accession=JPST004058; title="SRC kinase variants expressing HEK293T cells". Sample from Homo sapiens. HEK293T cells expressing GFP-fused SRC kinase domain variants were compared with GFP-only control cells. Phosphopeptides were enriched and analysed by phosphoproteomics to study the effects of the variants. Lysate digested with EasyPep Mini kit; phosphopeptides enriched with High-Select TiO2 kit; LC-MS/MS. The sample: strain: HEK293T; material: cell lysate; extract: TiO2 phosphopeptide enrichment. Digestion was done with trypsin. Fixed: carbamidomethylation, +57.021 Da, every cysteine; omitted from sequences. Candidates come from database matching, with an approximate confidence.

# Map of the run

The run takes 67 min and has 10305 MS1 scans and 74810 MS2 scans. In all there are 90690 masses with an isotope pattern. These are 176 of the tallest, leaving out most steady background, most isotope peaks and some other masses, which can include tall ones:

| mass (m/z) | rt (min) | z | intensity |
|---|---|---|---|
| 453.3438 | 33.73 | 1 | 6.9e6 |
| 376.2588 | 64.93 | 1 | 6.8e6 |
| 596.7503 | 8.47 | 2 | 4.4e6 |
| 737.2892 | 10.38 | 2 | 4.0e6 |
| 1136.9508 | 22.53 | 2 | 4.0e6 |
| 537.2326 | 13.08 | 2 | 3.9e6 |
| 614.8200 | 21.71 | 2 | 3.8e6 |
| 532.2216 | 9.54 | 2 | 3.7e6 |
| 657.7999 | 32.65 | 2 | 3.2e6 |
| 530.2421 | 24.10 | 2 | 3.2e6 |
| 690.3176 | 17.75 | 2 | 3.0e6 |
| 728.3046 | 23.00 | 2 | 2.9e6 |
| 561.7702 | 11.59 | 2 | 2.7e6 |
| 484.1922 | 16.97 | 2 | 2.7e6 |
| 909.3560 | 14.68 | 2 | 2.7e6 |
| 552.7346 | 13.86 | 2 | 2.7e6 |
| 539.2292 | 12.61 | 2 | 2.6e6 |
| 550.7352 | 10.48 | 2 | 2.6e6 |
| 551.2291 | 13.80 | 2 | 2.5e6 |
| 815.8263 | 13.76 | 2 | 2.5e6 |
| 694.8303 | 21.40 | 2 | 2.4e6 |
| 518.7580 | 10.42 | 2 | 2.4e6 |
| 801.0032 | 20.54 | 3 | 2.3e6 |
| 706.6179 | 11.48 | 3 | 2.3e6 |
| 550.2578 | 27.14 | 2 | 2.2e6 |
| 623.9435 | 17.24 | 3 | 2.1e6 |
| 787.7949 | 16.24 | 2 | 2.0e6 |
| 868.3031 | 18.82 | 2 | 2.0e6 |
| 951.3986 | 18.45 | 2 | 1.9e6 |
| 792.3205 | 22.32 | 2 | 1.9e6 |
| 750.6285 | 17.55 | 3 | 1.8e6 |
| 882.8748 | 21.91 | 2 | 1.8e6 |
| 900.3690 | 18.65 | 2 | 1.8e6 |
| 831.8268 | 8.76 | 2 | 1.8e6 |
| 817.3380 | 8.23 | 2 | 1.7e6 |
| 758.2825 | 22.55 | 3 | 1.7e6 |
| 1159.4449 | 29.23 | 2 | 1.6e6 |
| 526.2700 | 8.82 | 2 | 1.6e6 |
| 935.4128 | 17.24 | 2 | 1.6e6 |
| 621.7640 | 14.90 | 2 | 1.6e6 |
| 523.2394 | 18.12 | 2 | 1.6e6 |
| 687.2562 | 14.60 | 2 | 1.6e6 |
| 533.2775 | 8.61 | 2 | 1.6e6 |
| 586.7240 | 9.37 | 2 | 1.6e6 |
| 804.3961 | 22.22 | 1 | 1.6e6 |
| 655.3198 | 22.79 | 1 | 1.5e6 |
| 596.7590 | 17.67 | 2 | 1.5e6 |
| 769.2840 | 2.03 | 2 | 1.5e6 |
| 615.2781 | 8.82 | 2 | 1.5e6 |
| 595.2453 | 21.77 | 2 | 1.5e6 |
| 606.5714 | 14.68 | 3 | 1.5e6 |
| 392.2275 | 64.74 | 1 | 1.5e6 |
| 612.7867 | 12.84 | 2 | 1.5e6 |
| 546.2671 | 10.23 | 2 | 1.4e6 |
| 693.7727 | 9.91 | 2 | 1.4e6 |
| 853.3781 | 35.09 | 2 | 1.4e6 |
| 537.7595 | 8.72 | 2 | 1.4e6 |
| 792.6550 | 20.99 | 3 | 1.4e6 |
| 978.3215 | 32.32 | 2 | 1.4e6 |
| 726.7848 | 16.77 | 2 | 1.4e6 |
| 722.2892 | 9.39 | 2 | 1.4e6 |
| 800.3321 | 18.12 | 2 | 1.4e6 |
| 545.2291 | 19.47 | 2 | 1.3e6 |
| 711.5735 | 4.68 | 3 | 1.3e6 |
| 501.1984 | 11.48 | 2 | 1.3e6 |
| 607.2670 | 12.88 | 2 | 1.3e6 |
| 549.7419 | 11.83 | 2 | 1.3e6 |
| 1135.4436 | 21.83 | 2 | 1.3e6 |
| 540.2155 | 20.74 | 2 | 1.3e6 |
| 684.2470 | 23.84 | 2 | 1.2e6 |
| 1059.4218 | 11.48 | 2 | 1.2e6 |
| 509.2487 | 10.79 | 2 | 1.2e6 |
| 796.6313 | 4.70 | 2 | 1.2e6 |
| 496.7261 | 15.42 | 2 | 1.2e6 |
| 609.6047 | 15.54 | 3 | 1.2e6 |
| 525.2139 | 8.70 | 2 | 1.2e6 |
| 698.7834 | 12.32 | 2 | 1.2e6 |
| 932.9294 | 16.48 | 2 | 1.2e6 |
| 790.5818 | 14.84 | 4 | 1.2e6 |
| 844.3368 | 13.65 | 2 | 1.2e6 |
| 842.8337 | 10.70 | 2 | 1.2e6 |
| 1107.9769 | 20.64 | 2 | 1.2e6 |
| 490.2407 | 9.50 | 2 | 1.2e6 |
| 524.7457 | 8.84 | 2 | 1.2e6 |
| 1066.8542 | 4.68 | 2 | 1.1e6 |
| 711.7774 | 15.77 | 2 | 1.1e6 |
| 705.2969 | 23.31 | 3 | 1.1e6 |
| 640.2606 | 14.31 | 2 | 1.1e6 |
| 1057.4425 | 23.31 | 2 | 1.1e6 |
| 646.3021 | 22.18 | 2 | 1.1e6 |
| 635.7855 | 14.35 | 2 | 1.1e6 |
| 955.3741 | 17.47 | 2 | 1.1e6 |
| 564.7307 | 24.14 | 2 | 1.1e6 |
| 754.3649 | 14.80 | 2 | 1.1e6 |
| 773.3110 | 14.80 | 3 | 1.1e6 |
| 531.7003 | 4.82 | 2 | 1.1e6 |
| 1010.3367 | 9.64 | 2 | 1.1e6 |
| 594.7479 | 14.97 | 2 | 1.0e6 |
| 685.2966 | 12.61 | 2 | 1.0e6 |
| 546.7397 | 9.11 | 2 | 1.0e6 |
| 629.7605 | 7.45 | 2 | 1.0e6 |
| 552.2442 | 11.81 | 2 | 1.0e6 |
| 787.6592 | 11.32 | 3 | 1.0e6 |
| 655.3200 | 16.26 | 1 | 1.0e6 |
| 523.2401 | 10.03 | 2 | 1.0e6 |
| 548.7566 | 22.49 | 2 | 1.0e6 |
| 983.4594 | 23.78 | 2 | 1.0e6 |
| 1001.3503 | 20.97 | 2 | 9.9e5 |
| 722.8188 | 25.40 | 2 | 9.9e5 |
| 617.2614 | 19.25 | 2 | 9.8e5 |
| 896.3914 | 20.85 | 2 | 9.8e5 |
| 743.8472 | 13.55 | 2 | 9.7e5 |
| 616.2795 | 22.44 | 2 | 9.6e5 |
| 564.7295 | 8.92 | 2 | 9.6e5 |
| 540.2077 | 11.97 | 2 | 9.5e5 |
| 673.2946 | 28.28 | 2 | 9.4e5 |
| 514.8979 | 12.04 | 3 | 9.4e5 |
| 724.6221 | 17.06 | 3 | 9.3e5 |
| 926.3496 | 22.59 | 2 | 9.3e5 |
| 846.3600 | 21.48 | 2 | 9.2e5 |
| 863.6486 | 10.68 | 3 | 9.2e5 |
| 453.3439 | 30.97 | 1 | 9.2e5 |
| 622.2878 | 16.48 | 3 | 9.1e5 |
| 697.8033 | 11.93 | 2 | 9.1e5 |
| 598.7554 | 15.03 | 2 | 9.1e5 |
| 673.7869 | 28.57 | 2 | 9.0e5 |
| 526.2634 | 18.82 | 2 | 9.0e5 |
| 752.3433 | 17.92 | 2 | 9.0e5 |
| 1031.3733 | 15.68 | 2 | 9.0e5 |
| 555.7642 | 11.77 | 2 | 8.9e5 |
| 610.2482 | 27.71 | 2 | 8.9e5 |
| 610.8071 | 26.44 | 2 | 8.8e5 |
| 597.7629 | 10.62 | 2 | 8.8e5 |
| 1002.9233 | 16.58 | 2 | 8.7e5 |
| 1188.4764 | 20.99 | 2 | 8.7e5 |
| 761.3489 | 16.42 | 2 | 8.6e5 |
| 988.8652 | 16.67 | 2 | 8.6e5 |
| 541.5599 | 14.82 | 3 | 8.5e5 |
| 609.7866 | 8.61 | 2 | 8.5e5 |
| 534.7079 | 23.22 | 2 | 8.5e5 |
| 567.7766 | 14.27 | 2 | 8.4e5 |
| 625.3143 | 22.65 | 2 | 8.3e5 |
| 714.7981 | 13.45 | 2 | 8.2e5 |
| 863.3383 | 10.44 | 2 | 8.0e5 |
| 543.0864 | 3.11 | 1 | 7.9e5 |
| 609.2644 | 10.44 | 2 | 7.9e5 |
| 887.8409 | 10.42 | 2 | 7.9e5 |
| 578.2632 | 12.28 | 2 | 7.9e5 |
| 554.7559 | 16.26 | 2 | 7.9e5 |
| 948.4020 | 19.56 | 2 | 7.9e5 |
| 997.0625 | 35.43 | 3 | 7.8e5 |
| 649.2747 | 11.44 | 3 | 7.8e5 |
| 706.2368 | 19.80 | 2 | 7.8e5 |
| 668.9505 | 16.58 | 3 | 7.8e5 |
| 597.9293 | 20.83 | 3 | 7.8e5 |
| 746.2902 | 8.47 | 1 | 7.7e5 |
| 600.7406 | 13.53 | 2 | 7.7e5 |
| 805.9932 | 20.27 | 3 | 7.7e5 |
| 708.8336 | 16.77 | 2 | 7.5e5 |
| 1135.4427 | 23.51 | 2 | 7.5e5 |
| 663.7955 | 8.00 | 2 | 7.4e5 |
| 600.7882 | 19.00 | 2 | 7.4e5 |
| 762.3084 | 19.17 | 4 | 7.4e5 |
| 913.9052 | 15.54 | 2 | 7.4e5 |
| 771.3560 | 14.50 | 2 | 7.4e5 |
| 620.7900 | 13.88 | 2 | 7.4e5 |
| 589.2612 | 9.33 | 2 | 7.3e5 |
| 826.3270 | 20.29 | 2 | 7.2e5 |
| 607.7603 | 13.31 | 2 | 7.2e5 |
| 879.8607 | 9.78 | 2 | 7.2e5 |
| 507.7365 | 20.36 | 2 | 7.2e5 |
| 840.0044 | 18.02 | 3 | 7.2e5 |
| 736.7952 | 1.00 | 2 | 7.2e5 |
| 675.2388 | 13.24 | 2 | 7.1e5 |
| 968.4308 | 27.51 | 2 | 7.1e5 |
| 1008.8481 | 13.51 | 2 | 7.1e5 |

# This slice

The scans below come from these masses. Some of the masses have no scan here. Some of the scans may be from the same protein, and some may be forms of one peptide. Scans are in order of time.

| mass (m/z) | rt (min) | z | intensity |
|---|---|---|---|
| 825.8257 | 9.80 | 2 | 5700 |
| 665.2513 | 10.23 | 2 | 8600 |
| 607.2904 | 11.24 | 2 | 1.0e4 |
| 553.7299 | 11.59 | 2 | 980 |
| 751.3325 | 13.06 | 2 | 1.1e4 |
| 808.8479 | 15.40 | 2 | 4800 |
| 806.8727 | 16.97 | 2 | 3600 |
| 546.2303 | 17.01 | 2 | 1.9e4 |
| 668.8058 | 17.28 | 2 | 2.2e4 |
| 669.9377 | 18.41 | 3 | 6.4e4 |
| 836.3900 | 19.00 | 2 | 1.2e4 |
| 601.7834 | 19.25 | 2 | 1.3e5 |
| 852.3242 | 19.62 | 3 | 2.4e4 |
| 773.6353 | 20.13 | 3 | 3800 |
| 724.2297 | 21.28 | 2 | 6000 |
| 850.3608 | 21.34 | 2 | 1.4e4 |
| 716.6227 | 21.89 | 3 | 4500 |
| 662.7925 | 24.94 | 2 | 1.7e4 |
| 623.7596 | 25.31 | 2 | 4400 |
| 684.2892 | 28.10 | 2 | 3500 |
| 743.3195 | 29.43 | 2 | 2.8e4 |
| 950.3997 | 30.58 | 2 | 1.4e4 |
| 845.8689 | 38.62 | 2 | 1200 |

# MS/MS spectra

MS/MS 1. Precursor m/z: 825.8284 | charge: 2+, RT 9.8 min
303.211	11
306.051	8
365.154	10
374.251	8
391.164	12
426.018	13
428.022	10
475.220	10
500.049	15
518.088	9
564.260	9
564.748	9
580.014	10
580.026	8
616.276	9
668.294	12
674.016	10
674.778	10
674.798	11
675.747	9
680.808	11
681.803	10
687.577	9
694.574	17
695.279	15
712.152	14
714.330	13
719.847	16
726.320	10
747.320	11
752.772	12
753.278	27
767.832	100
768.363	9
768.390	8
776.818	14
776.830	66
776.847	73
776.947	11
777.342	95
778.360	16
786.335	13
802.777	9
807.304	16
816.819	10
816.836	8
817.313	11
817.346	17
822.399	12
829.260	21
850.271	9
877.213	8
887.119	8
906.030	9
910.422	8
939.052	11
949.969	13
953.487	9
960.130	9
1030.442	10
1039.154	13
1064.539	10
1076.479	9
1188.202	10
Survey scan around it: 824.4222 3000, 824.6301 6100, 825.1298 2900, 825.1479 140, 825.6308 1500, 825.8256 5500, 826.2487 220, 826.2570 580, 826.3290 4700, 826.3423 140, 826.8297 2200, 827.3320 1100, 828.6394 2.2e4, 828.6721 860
Sequence: S(ph)SESPSSSPSS(ph)PARK
Probability: 0.25
Could also be: SSESPSSS(ph)PSS(ph)PARK (0.15); SSESPSSS(ph)PS(ph)SPARK (0.10); S(ph)SESPSSSPS(ph)SPARK (0.05)
Labelled peaks under the best match: 776.830 precursor-H3PO4++; 829.260 b8+; 752.772 b14++; 817.313 precursor-NH3++; 303.211 y2+; 816.819 precursor-H2O++; 374.251 y3+

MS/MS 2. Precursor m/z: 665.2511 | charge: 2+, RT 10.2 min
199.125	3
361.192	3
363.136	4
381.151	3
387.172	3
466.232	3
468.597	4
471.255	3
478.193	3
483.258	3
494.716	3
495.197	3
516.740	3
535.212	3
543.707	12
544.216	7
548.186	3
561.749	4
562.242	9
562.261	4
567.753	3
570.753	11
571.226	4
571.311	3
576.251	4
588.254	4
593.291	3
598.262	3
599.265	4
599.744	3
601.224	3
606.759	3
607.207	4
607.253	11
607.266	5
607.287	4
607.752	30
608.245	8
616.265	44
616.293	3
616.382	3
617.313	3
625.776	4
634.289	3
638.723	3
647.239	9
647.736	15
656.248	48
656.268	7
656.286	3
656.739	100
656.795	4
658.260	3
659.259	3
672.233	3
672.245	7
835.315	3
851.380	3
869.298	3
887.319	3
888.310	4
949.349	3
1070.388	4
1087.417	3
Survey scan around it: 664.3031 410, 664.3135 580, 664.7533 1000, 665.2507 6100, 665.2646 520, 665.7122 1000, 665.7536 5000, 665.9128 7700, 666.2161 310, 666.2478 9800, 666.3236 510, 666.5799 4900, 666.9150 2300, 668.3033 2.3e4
Sequence: QDHNYCS(ph)PTK
Probability: 0.55
Could also be: QDHNYCSPT(ph)K (0.40)
Labelled peaks under the best match: 656.739 precursor-NH3++; 656.248 precursor-H2O++; 616.265 precursor-H3PO4++; 543.707 y8++; 672.245 y5+; 363.136 b3-H2O+; 494.716 y8-H3PO4++; 601.224 y9++; 495.197 b4+; 851.380 y7-H3PO4+; 658.260 b5+; 887.319 b7-H3PO4+; 949.349 y7+; 381.151 b3+; 835.315 y6+

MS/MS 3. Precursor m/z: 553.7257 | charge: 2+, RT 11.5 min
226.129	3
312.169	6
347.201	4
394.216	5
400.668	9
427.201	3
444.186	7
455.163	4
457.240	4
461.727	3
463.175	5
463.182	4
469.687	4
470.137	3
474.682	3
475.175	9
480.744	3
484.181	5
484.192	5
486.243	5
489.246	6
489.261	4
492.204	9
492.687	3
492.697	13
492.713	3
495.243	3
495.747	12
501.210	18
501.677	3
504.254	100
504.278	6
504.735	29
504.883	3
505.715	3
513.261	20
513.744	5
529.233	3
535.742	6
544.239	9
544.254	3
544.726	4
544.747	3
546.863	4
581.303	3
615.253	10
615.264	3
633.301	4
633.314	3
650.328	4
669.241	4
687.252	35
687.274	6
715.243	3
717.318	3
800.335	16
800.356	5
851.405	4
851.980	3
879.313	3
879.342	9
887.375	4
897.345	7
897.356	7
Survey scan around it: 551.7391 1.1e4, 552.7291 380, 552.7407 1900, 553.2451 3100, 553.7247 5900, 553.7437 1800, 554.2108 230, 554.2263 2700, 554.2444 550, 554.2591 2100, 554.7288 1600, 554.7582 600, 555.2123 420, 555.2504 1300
Sequence: RAPS(ph)PGAY(ph)K
Probability: 0.90
Labelled peaks: 504.735 precursor-H3PO4++; 615.253 y5+; 475.175 b4-NH3+; 492.204 b4+; 394.216 b4-H3PO4+; 544.726 precursor-H2O++; 717.318 b7+; 879.313 y7+

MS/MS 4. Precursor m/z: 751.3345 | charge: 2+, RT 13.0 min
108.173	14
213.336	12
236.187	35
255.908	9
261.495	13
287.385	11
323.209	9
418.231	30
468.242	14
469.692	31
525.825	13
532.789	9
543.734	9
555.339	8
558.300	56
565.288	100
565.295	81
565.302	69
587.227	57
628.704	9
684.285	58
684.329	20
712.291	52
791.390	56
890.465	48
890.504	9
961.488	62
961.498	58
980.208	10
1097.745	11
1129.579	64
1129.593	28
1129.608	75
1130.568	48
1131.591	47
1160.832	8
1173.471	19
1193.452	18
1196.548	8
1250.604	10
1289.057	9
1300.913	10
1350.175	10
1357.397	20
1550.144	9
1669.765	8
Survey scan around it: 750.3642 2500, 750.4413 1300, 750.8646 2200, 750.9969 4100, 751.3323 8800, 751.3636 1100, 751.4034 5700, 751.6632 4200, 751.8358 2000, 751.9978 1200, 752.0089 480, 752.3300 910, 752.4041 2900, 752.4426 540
Sequence: Y(ph)EPAAVSEQGDKK
Probability: 0.90
Labelled peaks: 565.295 y11++; 1129.579 y11+; 961.498 y9+; 791.390 y7+; 890.465 y8+

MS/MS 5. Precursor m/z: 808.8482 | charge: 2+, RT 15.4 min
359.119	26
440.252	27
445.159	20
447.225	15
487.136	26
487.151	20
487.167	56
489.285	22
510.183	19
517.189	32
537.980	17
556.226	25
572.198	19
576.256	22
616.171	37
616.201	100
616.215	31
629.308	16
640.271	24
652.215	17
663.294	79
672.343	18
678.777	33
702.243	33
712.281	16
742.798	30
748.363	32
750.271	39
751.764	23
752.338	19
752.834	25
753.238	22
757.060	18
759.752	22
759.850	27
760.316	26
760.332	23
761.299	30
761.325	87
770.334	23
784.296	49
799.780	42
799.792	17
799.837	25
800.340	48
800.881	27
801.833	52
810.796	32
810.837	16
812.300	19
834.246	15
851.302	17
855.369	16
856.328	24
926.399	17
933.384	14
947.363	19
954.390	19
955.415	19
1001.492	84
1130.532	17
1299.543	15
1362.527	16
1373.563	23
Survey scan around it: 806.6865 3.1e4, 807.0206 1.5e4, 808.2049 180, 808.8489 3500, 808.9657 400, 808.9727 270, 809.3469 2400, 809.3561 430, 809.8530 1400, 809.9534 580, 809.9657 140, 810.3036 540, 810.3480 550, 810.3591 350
Sequence: DKY(ph)EPAAVSEQGDK
Probability: 0.99
Labelled peaks: 616.201 b4+; 1001.492 y10+; 663.294 y6+; 784.296 b6+; 800.340 precursor-NH3++; 678.777 y12-NH3++; 759.850 precursor-H3PO4++; 799.837 precursor-H2O++; 1373.563 y12+; 576.256 y5+; 487.151 b3+; 954.390 b8+; 926.399 a8+; 1130.532 y11+; 447.225 y4+

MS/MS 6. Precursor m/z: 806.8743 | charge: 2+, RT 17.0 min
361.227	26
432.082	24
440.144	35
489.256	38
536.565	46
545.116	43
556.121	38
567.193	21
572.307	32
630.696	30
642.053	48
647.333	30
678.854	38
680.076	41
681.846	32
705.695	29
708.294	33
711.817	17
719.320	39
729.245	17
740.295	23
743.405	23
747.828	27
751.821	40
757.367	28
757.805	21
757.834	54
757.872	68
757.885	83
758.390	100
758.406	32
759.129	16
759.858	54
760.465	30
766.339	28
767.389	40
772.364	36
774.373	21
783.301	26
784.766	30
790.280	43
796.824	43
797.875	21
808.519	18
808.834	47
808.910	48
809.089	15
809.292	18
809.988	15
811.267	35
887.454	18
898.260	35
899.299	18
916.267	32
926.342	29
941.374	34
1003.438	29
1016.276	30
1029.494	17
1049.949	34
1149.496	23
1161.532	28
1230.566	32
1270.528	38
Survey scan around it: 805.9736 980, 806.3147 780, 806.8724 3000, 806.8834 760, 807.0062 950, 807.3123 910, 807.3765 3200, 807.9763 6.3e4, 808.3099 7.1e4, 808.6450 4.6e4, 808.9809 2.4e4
Sequence: KRS(ph)SSEDAESLAPR
Probability: 0.80
Could also be: KRSSS(ph)EDAESLAPR (0.05)
Labelled peaks under the best match: 758.390 precursor-H3PO4++ isotope; 757.885 precursor-H3PO4++; 1270.528 b11+; 772.364 b7-H3PO4+; 941.374 b8+; 1230.566 y12-H3PO4+; 1161.532 y11+; 743.405 y7+; 797.875 precursor-H2O++

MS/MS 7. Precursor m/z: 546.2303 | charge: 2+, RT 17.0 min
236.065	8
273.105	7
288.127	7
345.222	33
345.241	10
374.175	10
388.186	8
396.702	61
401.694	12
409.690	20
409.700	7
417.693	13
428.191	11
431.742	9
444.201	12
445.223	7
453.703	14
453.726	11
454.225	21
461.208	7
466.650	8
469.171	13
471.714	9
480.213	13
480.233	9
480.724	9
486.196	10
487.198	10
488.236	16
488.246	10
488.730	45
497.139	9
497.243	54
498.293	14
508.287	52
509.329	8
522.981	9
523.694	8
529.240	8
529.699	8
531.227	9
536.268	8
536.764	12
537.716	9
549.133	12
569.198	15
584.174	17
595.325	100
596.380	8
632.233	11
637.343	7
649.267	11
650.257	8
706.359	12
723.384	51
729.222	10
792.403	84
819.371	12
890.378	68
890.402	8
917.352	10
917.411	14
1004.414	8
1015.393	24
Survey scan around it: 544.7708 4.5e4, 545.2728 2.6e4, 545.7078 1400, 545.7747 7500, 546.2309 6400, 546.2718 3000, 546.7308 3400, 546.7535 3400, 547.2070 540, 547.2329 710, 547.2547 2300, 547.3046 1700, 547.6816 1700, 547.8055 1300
Sequence: SNS(ph)QSYIGR
Probability: 0.99
Labelled peaks: 595.325 y5+; 792.403 y7-H3PO4+; 890.378 y7+; 396.702 y7-H3PO4++; 497.243 precursor-H3PO4++; 508.287 y4+; 723.384 y6+; 345.222 y3+; 584.174 b5+; 706.359 y6-NH3+; 819.371 b8-H3PO4+; 649.267 b6-H3PO4+; 453.726 y8-H3PO4++; 917.352 b8+; 486.196 b5-H3PO4+; 729.222 b6-H2O+; 537.716 precursor-NH3++; 497.139 b4+; 1004.414 y8+

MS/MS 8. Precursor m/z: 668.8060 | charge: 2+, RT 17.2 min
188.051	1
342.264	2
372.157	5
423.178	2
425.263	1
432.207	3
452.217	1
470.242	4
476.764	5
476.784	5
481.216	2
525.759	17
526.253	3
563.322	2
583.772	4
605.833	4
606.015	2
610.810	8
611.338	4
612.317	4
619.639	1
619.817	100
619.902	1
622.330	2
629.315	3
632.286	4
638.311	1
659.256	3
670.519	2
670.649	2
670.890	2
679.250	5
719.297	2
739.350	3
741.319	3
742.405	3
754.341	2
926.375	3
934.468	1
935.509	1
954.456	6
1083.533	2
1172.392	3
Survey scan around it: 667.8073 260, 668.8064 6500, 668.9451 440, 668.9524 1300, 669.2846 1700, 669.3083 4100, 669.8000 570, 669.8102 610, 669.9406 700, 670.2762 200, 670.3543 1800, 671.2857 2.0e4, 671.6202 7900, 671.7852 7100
Sequence: unidentified

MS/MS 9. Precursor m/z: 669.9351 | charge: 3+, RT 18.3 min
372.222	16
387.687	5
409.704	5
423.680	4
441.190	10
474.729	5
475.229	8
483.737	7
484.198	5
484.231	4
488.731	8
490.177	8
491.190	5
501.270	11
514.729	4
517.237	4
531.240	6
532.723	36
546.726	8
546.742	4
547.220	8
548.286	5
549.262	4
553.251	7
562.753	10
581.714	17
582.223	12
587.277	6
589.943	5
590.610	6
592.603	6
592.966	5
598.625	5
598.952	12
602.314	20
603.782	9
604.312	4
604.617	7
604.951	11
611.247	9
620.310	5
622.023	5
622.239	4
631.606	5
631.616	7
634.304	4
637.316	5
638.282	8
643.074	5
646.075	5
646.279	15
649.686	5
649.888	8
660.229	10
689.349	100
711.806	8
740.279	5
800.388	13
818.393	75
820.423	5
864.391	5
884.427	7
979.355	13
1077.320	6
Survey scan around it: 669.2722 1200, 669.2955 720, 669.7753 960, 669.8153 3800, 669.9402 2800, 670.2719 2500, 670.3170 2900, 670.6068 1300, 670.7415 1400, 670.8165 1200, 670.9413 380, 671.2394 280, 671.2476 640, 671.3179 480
Sequence: S(ph)RPTS(ph)EGSDIESTEPQK
Probability: 0.25
Could also be: SRPTS(ph)EGS(ph)DIESTEPQK (0.20); S(ph)RPTSEGS(ph)DIESTEPQK (0.15); S(ph)RPT(ph)SEGSDIESTEPQK (0.10)
Labelled peaks under the best match: 689.349 y6+; 818.393 y7+; 602.314 y5+; 372.222 y3+; 800.388 y7-H2O+; 979.355 b9-H3PO4+; 501.270 y4+; 660.229 b11++; 611.247 b11-H3PO4++; 490.177 b9-H3PO4++; 546.726 b10-H3PO4++; 1077.320 b9+; 587.277 y11-NH3++; 409.704 y7++; 484.231 y4-NH3+

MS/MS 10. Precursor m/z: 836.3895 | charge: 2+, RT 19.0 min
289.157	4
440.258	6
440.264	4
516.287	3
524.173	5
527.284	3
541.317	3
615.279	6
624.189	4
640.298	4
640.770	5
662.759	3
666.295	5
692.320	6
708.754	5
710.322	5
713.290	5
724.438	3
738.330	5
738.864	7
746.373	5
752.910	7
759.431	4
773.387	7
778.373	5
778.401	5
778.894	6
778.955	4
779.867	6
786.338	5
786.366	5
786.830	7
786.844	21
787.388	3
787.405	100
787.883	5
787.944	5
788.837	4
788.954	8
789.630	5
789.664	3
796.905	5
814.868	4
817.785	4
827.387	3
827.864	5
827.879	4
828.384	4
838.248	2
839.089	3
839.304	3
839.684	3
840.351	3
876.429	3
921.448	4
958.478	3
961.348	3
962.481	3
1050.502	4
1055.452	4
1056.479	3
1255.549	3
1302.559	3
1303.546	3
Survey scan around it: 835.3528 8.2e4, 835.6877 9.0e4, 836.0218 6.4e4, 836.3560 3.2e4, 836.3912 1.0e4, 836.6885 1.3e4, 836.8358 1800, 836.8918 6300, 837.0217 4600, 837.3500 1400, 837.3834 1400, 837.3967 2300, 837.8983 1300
Sequence: TRLS(ph)TASEETVQNR
Probability: 0.75
Could also be: T(ph)RLSTASEETVQNR (0.10); TRLST(ph)ASEETVQNR (0.10)
Labelled peaks under the best match: 787.405 precursor-H3PO4++; 692.320 b12++; 710.322 b6+; 746.373 y6+; 828.384 precursor-NH3++ isotope; 1055.452 b9+; 827.879 precursor-NH3++; 289.157 y2+; 440.264 b4-H3PO4+; 1255.549 b11+; 827.387 precursor-H2O++; 516.287 y4+; 541.317 b5-H3PO4+

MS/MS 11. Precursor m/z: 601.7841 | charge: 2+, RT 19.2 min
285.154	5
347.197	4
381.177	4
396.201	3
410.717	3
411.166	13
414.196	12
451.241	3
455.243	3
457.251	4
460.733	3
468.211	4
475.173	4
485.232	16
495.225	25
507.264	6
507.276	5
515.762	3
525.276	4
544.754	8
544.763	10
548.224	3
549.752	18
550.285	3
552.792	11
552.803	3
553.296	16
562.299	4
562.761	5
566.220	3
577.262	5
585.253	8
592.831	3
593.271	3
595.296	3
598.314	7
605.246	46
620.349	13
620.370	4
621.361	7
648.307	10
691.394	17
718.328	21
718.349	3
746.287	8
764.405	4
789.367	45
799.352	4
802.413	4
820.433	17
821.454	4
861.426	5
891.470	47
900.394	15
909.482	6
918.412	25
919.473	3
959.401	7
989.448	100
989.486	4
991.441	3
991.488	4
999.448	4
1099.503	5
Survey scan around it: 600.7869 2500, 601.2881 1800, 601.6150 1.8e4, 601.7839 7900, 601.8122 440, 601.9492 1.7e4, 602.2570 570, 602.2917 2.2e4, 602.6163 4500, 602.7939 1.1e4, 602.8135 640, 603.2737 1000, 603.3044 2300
Sequence: NVAEALGHS(ph)PK
Probability: 0.99
Labelled peaks: 989.448 y9+; 891.470 y9-H3PO4+; 605.246 y5+; 789.367 y7+; 918.412 y8+; 495.225 y9++; 718.328 y6+; 820.433 y8-H3PO4+; 691.394 y7-H3PO4+; 485.232 b5+; 900.394 y8-H2O+; 620.349 y6-H3PO4+; 411.166 y3+; 414.196 b4+; 552.792 precursor-H3PO4++; 544.763 y10++; 959.401 b9+; 598.314 b6+; 507.264 y5-H3PO4+; 285.154 b3+; 861.426 b9-H3PO4+; 475.173 int(LGHS(ph)); 468.211 b5-NH3+; 548.224 y4+; 410.717 y8-H3PO4++; 593.271 precursor-NH3++

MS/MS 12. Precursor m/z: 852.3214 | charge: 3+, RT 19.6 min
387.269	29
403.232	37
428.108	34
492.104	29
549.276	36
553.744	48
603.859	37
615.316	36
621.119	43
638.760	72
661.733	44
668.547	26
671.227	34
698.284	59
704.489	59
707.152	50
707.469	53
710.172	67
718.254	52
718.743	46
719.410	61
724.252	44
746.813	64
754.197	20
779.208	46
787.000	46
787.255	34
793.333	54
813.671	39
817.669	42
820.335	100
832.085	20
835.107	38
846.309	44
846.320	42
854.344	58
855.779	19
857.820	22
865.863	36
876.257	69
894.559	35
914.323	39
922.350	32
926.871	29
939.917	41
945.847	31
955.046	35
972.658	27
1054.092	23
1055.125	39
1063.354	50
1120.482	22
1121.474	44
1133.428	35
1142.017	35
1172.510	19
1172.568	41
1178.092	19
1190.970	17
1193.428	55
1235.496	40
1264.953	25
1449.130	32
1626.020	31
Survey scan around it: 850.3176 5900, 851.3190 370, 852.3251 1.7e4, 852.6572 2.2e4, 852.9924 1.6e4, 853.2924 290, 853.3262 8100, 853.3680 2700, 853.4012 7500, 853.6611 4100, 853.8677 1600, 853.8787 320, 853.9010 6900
Sequence: no confident match

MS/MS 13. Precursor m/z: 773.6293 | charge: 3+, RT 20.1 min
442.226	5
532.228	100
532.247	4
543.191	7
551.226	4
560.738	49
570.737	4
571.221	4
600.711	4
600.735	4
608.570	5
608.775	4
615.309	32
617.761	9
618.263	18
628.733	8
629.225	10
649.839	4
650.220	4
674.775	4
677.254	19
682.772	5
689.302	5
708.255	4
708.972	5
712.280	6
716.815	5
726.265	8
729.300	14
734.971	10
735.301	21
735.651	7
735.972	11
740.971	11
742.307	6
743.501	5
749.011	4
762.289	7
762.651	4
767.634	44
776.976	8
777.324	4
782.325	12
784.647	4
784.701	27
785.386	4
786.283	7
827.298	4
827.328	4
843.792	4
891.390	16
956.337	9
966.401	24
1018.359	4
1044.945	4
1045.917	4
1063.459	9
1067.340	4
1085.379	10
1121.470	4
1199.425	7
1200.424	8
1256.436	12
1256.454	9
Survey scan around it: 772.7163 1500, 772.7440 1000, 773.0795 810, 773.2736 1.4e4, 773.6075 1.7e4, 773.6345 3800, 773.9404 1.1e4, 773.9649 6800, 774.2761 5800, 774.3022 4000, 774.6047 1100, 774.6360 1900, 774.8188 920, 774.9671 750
Sequence: TEARS(ph)SDEENGPPSS(ph)PDLDR
Probability: 0.30
Could also be: T(ph)EARSSDEENGPPSS(ph)PDLDR (0.25); TEARSS(ph)DEENGPPSS(ph)PDLDR (0.25)
Labelled peaks under the best match: 532.228 y9++; 560.738 y10++; 767.634 precursor-H2O+++; 615.309 y5+; 966.401 y8+; 677.254 b12++; 1256.436 b11+; 740.971 precursor-H3PO4+++; 1085.379 b9+; 956.337 b8+; 617.761 y11++; 1063.459 y9+; 1200.424 b10+ isotope; 628.733 b11++; 1199.425 b10+; 543.191 b9++; 712.280 b6+; 551.226 b10-H3PO4++; 843.792 b15-H2O++; 827.298 b7+

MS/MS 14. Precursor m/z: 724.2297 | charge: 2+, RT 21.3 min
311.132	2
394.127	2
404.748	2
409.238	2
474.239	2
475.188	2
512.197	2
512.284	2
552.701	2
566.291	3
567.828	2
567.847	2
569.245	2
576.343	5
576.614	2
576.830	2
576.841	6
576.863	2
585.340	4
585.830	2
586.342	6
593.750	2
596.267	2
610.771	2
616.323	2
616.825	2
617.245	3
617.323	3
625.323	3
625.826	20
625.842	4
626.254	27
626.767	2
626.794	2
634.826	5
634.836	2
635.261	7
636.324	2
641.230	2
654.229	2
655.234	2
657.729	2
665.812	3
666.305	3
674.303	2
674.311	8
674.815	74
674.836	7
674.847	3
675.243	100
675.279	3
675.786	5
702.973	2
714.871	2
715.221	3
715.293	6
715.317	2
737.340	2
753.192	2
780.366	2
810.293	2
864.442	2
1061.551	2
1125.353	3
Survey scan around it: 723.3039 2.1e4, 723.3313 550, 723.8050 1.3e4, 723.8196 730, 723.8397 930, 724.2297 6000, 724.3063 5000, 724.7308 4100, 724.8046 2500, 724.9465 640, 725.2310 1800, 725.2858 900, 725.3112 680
Sequence: no peptide assigned

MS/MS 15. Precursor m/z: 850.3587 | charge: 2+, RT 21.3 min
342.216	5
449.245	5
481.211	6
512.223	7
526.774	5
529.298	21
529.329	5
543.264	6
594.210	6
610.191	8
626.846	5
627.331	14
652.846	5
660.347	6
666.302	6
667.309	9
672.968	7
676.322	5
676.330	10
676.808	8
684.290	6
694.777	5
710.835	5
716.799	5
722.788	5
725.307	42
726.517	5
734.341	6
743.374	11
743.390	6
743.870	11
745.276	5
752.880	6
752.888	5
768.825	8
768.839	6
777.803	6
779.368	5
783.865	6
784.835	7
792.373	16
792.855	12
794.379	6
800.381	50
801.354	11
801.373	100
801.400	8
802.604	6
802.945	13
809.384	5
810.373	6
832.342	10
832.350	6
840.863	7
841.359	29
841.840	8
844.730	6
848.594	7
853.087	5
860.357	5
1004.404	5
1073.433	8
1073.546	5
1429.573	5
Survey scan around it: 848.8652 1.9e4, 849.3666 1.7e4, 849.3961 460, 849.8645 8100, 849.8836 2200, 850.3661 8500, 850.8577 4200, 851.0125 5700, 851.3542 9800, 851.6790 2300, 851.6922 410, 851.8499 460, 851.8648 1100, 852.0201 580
Sequence: YSPTSPKY(ph)S(ph)PTSPK
Probability: 0.60
Could also be: YSPTS(ph)PKYS(ph)PTSPK (0.20); YSPT(ph)SPKYS(ph)PTSPK (0.10)
Labelled peaks under the best match: 801.373 precursor-H3PO4++; 725.307 y12++; 841.359 precursor-H2O++; 529.298 y5+; 743.374 b7-H2O+; 768.825 y13++; 841.840 precursor-NH3++; 1073.433 b9-H3PO4+; 716.799 y12-NH3++; 676.322 y12-H3PO4++; 1004.404 b8+

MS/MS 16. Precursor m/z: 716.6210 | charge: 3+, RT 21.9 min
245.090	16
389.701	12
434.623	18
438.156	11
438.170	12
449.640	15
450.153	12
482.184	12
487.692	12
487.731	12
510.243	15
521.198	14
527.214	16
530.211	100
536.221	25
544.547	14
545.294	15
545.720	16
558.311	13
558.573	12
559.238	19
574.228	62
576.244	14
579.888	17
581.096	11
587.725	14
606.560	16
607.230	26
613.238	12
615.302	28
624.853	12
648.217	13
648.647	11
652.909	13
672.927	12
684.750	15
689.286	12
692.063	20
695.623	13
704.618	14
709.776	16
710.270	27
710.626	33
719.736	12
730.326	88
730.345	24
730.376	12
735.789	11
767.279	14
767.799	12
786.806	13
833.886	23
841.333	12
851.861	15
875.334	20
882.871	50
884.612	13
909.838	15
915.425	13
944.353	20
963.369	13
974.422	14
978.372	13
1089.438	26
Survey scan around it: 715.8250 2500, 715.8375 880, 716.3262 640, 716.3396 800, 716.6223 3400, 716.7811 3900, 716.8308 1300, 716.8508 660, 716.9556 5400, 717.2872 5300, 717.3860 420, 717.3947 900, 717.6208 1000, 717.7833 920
Sequence: KDEELDPM(ox)DPSSY(ph)SDAPR
Probability: 0.80
Could also be: KDEELDPM(ox)DPSSYS(ph)DAPR (0.05)
Labelled peaks under the best match: 530.211 y9++; 730.326 b6+; 710.626 precursor-H2O+++; 615.302 b5+; 1089.438 b9+; 536.221 b9-H2O++; 875.334 y7+; 944.353 y8-H2O+; 709.776 y12++; 587.725 y10++; 767.279 y13++; 521.198 y9-H2O++; 974.422 b8+; 978.372 b17-H2O++; 438.170 y7++

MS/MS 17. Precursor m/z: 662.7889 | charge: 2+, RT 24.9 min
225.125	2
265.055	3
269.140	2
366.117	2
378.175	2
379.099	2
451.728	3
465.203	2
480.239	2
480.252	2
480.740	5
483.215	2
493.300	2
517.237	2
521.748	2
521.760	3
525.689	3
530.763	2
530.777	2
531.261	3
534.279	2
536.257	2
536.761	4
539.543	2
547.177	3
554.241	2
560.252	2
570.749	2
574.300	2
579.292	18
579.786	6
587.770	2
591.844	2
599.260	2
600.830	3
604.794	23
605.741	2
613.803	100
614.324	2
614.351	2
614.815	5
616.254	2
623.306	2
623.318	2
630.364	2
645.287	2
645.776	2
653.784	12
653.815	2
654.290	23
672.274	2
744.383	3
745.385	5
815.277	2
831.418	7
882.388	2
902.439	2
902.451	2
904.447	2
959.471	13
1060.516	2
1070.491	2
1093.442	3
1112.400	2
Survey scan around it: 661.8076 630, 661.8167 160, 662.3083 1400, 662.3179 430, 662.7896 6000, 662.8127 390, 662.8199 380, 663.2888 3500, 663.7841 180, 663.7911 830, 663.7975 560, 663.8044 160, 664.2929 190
Sequence: S(ph)PTGASDHFLGR
Probability: 0.99
Labelled peaks: 613.803 precursor-H3PO4++; 579.292 y11++; 959.471 y9+; 653.784 precursor-H2O++; 831.418 y7+; 521.760 y10-H2O++; 451.728 y8++; 744.383 y6+; 1093.442 b10+; 265.055 b2+; 902.451 y8+; 1060.516 y10+; 815.277 b8-H2O+; 882.388 b9-H3PO4+; 480.239 y9++; 530.763 y10++; 483.215 b6-H3PO4+

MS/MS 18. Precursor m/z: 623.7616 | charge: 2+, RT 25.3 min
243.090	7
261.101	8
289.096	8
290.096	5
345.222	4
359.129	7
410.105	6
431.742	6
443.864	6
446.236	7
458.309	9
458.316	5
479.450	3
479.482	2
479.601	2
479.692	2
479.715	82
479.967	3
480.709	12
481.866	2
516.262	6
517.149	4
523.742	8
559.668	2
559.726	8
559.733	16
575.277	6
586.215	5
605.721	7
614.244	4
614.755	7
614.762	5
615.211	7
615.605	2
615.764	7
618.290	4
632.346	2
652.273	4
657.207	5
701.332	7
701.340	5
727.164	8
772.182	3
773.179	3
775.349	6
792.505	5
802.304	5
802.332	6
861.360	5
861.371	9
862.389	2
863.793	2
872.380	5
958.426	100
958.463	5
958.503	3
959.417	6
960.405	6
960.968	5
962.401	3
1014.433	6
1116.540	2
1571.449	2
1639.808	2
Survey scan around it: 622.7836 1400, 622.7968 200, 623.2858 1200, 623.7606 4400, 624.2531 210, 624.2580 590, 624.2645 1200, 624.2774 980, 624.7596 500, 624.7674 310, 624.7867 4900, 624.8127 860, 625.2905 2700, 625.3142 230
Sequence: QCPCY(ph)LAVR
Probability: 0.99
Labelled peaks: 958.426 y7+; 479.715 y7++; 559.733 y8++; 861.371 y6+; 458.309 y4+; 289.096 b2+; 261.101 a2+; 614.755 precursor-H2O++; 701.340 y5+; 517.149 int(CY(ph)L); 345.222 y3+; 772.182 b5-NH3+

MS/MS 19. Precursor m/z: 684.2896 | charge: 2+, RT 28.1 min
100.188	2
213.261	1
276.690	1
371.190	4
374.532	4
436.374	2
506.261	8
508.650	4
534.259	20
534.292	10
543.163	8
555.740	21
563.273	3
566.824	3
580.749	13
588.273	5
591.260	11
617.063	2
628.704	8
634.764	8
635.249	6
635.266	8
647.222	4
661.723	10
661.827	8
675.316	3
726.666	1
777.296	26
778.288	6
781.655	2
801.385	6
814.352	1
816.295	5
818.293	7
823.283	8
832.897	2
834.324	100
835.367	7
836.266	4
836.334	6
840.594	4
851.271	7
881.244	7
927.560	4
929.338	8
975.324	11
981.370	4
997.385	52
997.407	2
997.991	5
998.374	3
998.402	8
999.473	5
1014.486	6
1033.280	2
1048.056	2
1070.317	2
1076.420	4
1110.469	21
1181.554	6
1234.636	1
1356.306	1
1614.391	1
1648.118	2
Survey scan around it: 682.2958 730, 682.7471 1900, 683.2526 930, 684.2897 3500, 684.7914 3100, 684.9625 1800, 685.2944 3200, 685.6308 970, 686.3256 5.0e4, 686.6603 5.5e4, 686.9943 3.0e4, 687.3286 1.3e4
Sequence: GEALYGY(ph)CNLK
Probability: 0.99
Labelled peaks: 834.324 y6+; 997.385 y7+; 777.296 y5+; 555.740 y8++; 1110.469 y8+; 534.259 b5+; 591.260 y9++; 506.261 a5+; 816.295 b7-H2O+; 371.190 b4+

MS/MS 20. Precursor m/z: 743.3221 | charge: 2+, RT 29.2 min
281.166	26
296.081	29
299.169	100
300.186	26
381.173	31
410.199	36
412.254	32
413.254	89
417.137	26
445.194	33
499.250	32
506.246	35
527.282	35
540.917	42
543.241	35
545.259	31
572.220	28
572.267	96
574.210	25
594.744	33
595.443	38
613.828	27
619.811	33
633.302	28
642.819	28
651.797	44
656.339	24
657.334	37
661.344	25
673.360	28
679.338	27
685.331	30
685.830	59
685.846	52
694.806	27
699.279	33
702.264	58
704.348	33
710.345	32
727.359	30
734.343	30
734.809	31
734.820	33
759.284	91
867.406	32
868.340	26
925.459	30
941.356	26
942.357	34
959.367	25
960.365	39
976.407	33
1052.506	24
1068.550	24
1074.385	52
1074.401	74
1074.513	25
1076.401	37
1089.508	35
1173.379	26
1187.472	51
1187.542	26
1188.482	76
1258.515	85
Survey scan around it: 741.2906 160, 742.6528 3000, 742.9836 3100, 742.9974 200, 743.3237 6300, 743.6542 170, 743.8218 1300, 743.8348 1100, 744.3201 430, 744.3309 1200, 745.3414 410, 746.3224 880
Sequence: NLALDEAGQRS(ph)TM
Probability: 0.50
Could also be: NLALDEAGQRST(ph)M (0.50)
Labelled peaks under the best match: 299.169 b3+; 759.284 y6+; 1258.515 y11+; 702.264 y5+; 1074.385 y9+; 1187.472 y10+; 1089.508 y10-H3PO4+; 527.282 b5+; 976.407 y9-H3PO4+; 619.811 b12-H3PO4++; 412.254 b4+; 710.345 b7-NH3+; 734.809 precursor-NH3++; 545.259 y10-H3PO4++; 727.359 b7+; 941.356 y8-H2O+; 281.166 b3-H2O+; 959.367 y8+; 574.210 y4+; 1068.550 b10+

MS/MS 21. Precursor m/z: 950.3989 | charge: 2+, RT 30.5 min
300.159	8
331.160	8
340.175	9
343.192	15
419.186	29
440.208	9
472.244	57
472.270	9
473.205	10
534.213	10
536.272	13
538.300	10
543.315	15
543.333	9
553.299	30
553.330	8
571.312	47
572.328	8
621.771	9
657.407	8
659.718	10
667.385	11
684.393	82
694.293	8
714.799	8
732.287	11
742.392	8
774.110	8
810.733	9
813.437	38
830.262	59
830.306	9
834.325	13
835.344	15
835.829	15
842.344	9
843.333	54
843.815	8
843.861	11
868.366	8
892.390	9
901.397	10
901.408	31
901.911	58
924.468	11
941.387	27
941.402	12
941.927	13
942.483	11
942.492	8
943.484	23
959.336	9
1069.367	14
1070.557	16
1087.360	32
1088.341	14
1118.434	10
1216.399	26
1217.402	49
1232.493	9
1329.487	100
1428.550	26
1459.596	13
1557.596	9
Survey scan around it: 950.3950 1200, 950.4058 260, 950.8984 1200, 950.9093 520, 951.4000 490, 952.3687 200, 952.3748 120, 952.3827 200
Sequence: TIQEVLEEQS(ph)EDEDR
Probability: 0.99
Labelled peaks: 1329.487 y10+; 684.393 b6+; 830.262 y6+; 901.911 precursor-H3PO4++ isotope; 472.244 b4+; 843.333 y13++; 571.312 b5+; 813.437 b7+; 1087.360 y8+; 901.408 precursor-H3PO4++; 553.299 b5-H2O+; 419.186 y3+; 941.387 precursor-H2O++; 1216.399 y9+; 1428.550 y11+; 1070.557 b9+; 343.192 b3+; 543.315 a5+; 1069.367 y8-H2O+; 834.325 y13-H2O++; 1459.596 y12-H3PO4+; 942.483 b8+; 924.468 b8-H2O+; 732.287 y6-H3PO4+; 1118.434 y9-H3PO4+; 534.213 y4+; 1557.596 y12+

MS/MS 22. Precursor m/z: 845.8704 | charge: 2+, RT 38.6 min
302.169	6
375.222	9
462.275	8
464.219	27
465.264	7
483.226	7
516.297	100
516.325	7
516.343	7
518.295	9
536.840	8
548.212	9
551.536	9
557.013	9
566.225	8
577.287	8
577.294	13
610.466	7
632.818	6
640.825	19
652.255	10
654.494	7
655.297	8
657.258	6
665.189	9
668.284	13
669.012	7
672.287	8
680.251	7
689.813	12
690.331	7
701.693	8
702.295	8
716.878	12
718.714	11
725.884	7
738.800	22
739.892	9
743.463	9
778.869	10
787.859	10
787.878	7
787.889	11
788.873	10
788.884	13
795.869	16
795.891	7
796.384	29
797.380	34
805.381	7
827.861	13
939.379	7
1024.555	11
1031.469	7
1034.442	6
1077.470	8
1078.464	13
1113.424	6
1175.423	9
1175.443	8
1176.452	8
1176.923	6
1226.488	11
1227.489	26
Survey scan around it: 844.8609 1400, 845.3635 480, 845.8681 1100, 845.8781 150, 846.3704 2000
Sequence: TIS(ph)PSTS(ph)NNIPLMR
Probability: 0.30
Could also be: TIS(ph)PS(ph)TSNNIPLMR (0.30); TIS(ph)PST(ph)SNNIPLMR (0.15); TISPS(ph)TS(ph)NNIPLMR (0.05)
Labelled peaks under the best match: 516.297 y4+; 738.800 y12++; 689.813 y12-H3PO4++; 548.212 b5-H2O+; 655.297 y11++; 566.225 b5+; 1077.470 b10-H3PO4+; 1176.452 b10+ isotope; 1175.443 b10+

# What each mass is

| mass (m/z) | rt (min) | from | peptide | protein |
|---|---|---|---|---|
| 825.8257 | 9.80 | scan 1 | S(ph)SESPSSSPSS(ph)PARK (only a guess) | DOP1B, if the peptide is right |
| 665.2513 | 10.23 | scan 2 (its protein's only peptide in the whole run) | QDHNYCS(ph)PTK (site uncertain) | USPL1 (rests on one peptide) |
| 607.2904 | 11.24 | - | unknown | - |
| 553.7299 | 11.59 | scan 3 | RAPS(ph)PGAY(ph)K | ATN1 |
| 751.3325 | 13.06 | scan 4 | Y(ph)EPAAVSEQGDKK | ATP1A1 |
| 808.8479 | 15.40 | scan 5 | DKY(ph)EPAAVSEQGDK | ATP1A1 |
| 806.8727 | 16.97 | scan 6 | KRS(ph)SSEDAESLAPR (site uncertain) | LARP7 |
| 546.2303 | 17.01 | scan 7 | SNS(ph)QSYIGR | PRKD1 |
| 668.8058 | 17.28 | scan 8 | unknown | - |
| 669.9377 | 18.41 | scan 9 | S(ph)RPTS(ph)EGSDIESTEPQK (only a guess) | LARP7, if the peptide is right |
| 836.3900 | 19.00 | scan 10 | TRLS(ph)TASEETVQNR (site uncertain) | WDR62 |
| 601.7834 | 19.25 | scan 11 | NVAEALGHS(ph)PK | IRF2BP1 |
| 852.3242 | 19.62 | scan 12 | unknown | - |
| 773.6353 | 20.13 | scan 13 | TEARS(ph)SDEENGPPSS(ph)PDLDR (only a guess) | AKT1S1, if the peptide is right |
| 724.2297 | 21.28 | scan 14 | unknown | - |
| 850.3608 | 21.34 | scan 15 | YSPTSPKY(ph)S(ph)PTSPK (site uncertain) | POLR2A |
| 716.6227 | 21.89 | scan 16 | KDEELDPM(ox)DPSSY(ph)SDAPR (site uncertain) | PQBP1 |
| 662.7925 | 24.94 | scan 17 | S(ph)PTGASDHFLGR | BAHCC1 |
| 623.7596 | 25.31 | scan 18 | QCPCY(ph)LAVR | EZH2 (or a close relative) |
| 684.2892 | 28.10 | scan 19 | GEALYGY(ph)CNLK | ZC3HAV1L |
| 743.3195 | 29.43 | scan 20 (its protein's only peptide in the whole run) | NLALDEAGQRS(ph)TM (site uncertain) | CYBRD1 (rests on one peptide) |
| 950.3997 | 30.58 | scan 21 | TIQEVLEEQS(ph)EDEDR | LIG1 |
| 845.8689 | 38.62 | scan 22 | TIS(ph)PSTS(ph)NNIPLMR (site uncertain) | PRKD1 (or a close relative) |

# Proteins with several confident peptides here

- Scans 4 and 5: 2 peptides of Sodium/potassium-transporting ATPase subunit alpha-1 (ATP1A1, P05023). These scans cover residues 8-22 of its 1023 residues.
- Scans 7 and 22: 2 peptides of Serine/threonine-protein kinase D1 (PRKD1, Q15139). These scans cover residues 247-255 and 395-408 of its 912 residues. 1 of the peptides could also come from a close relative.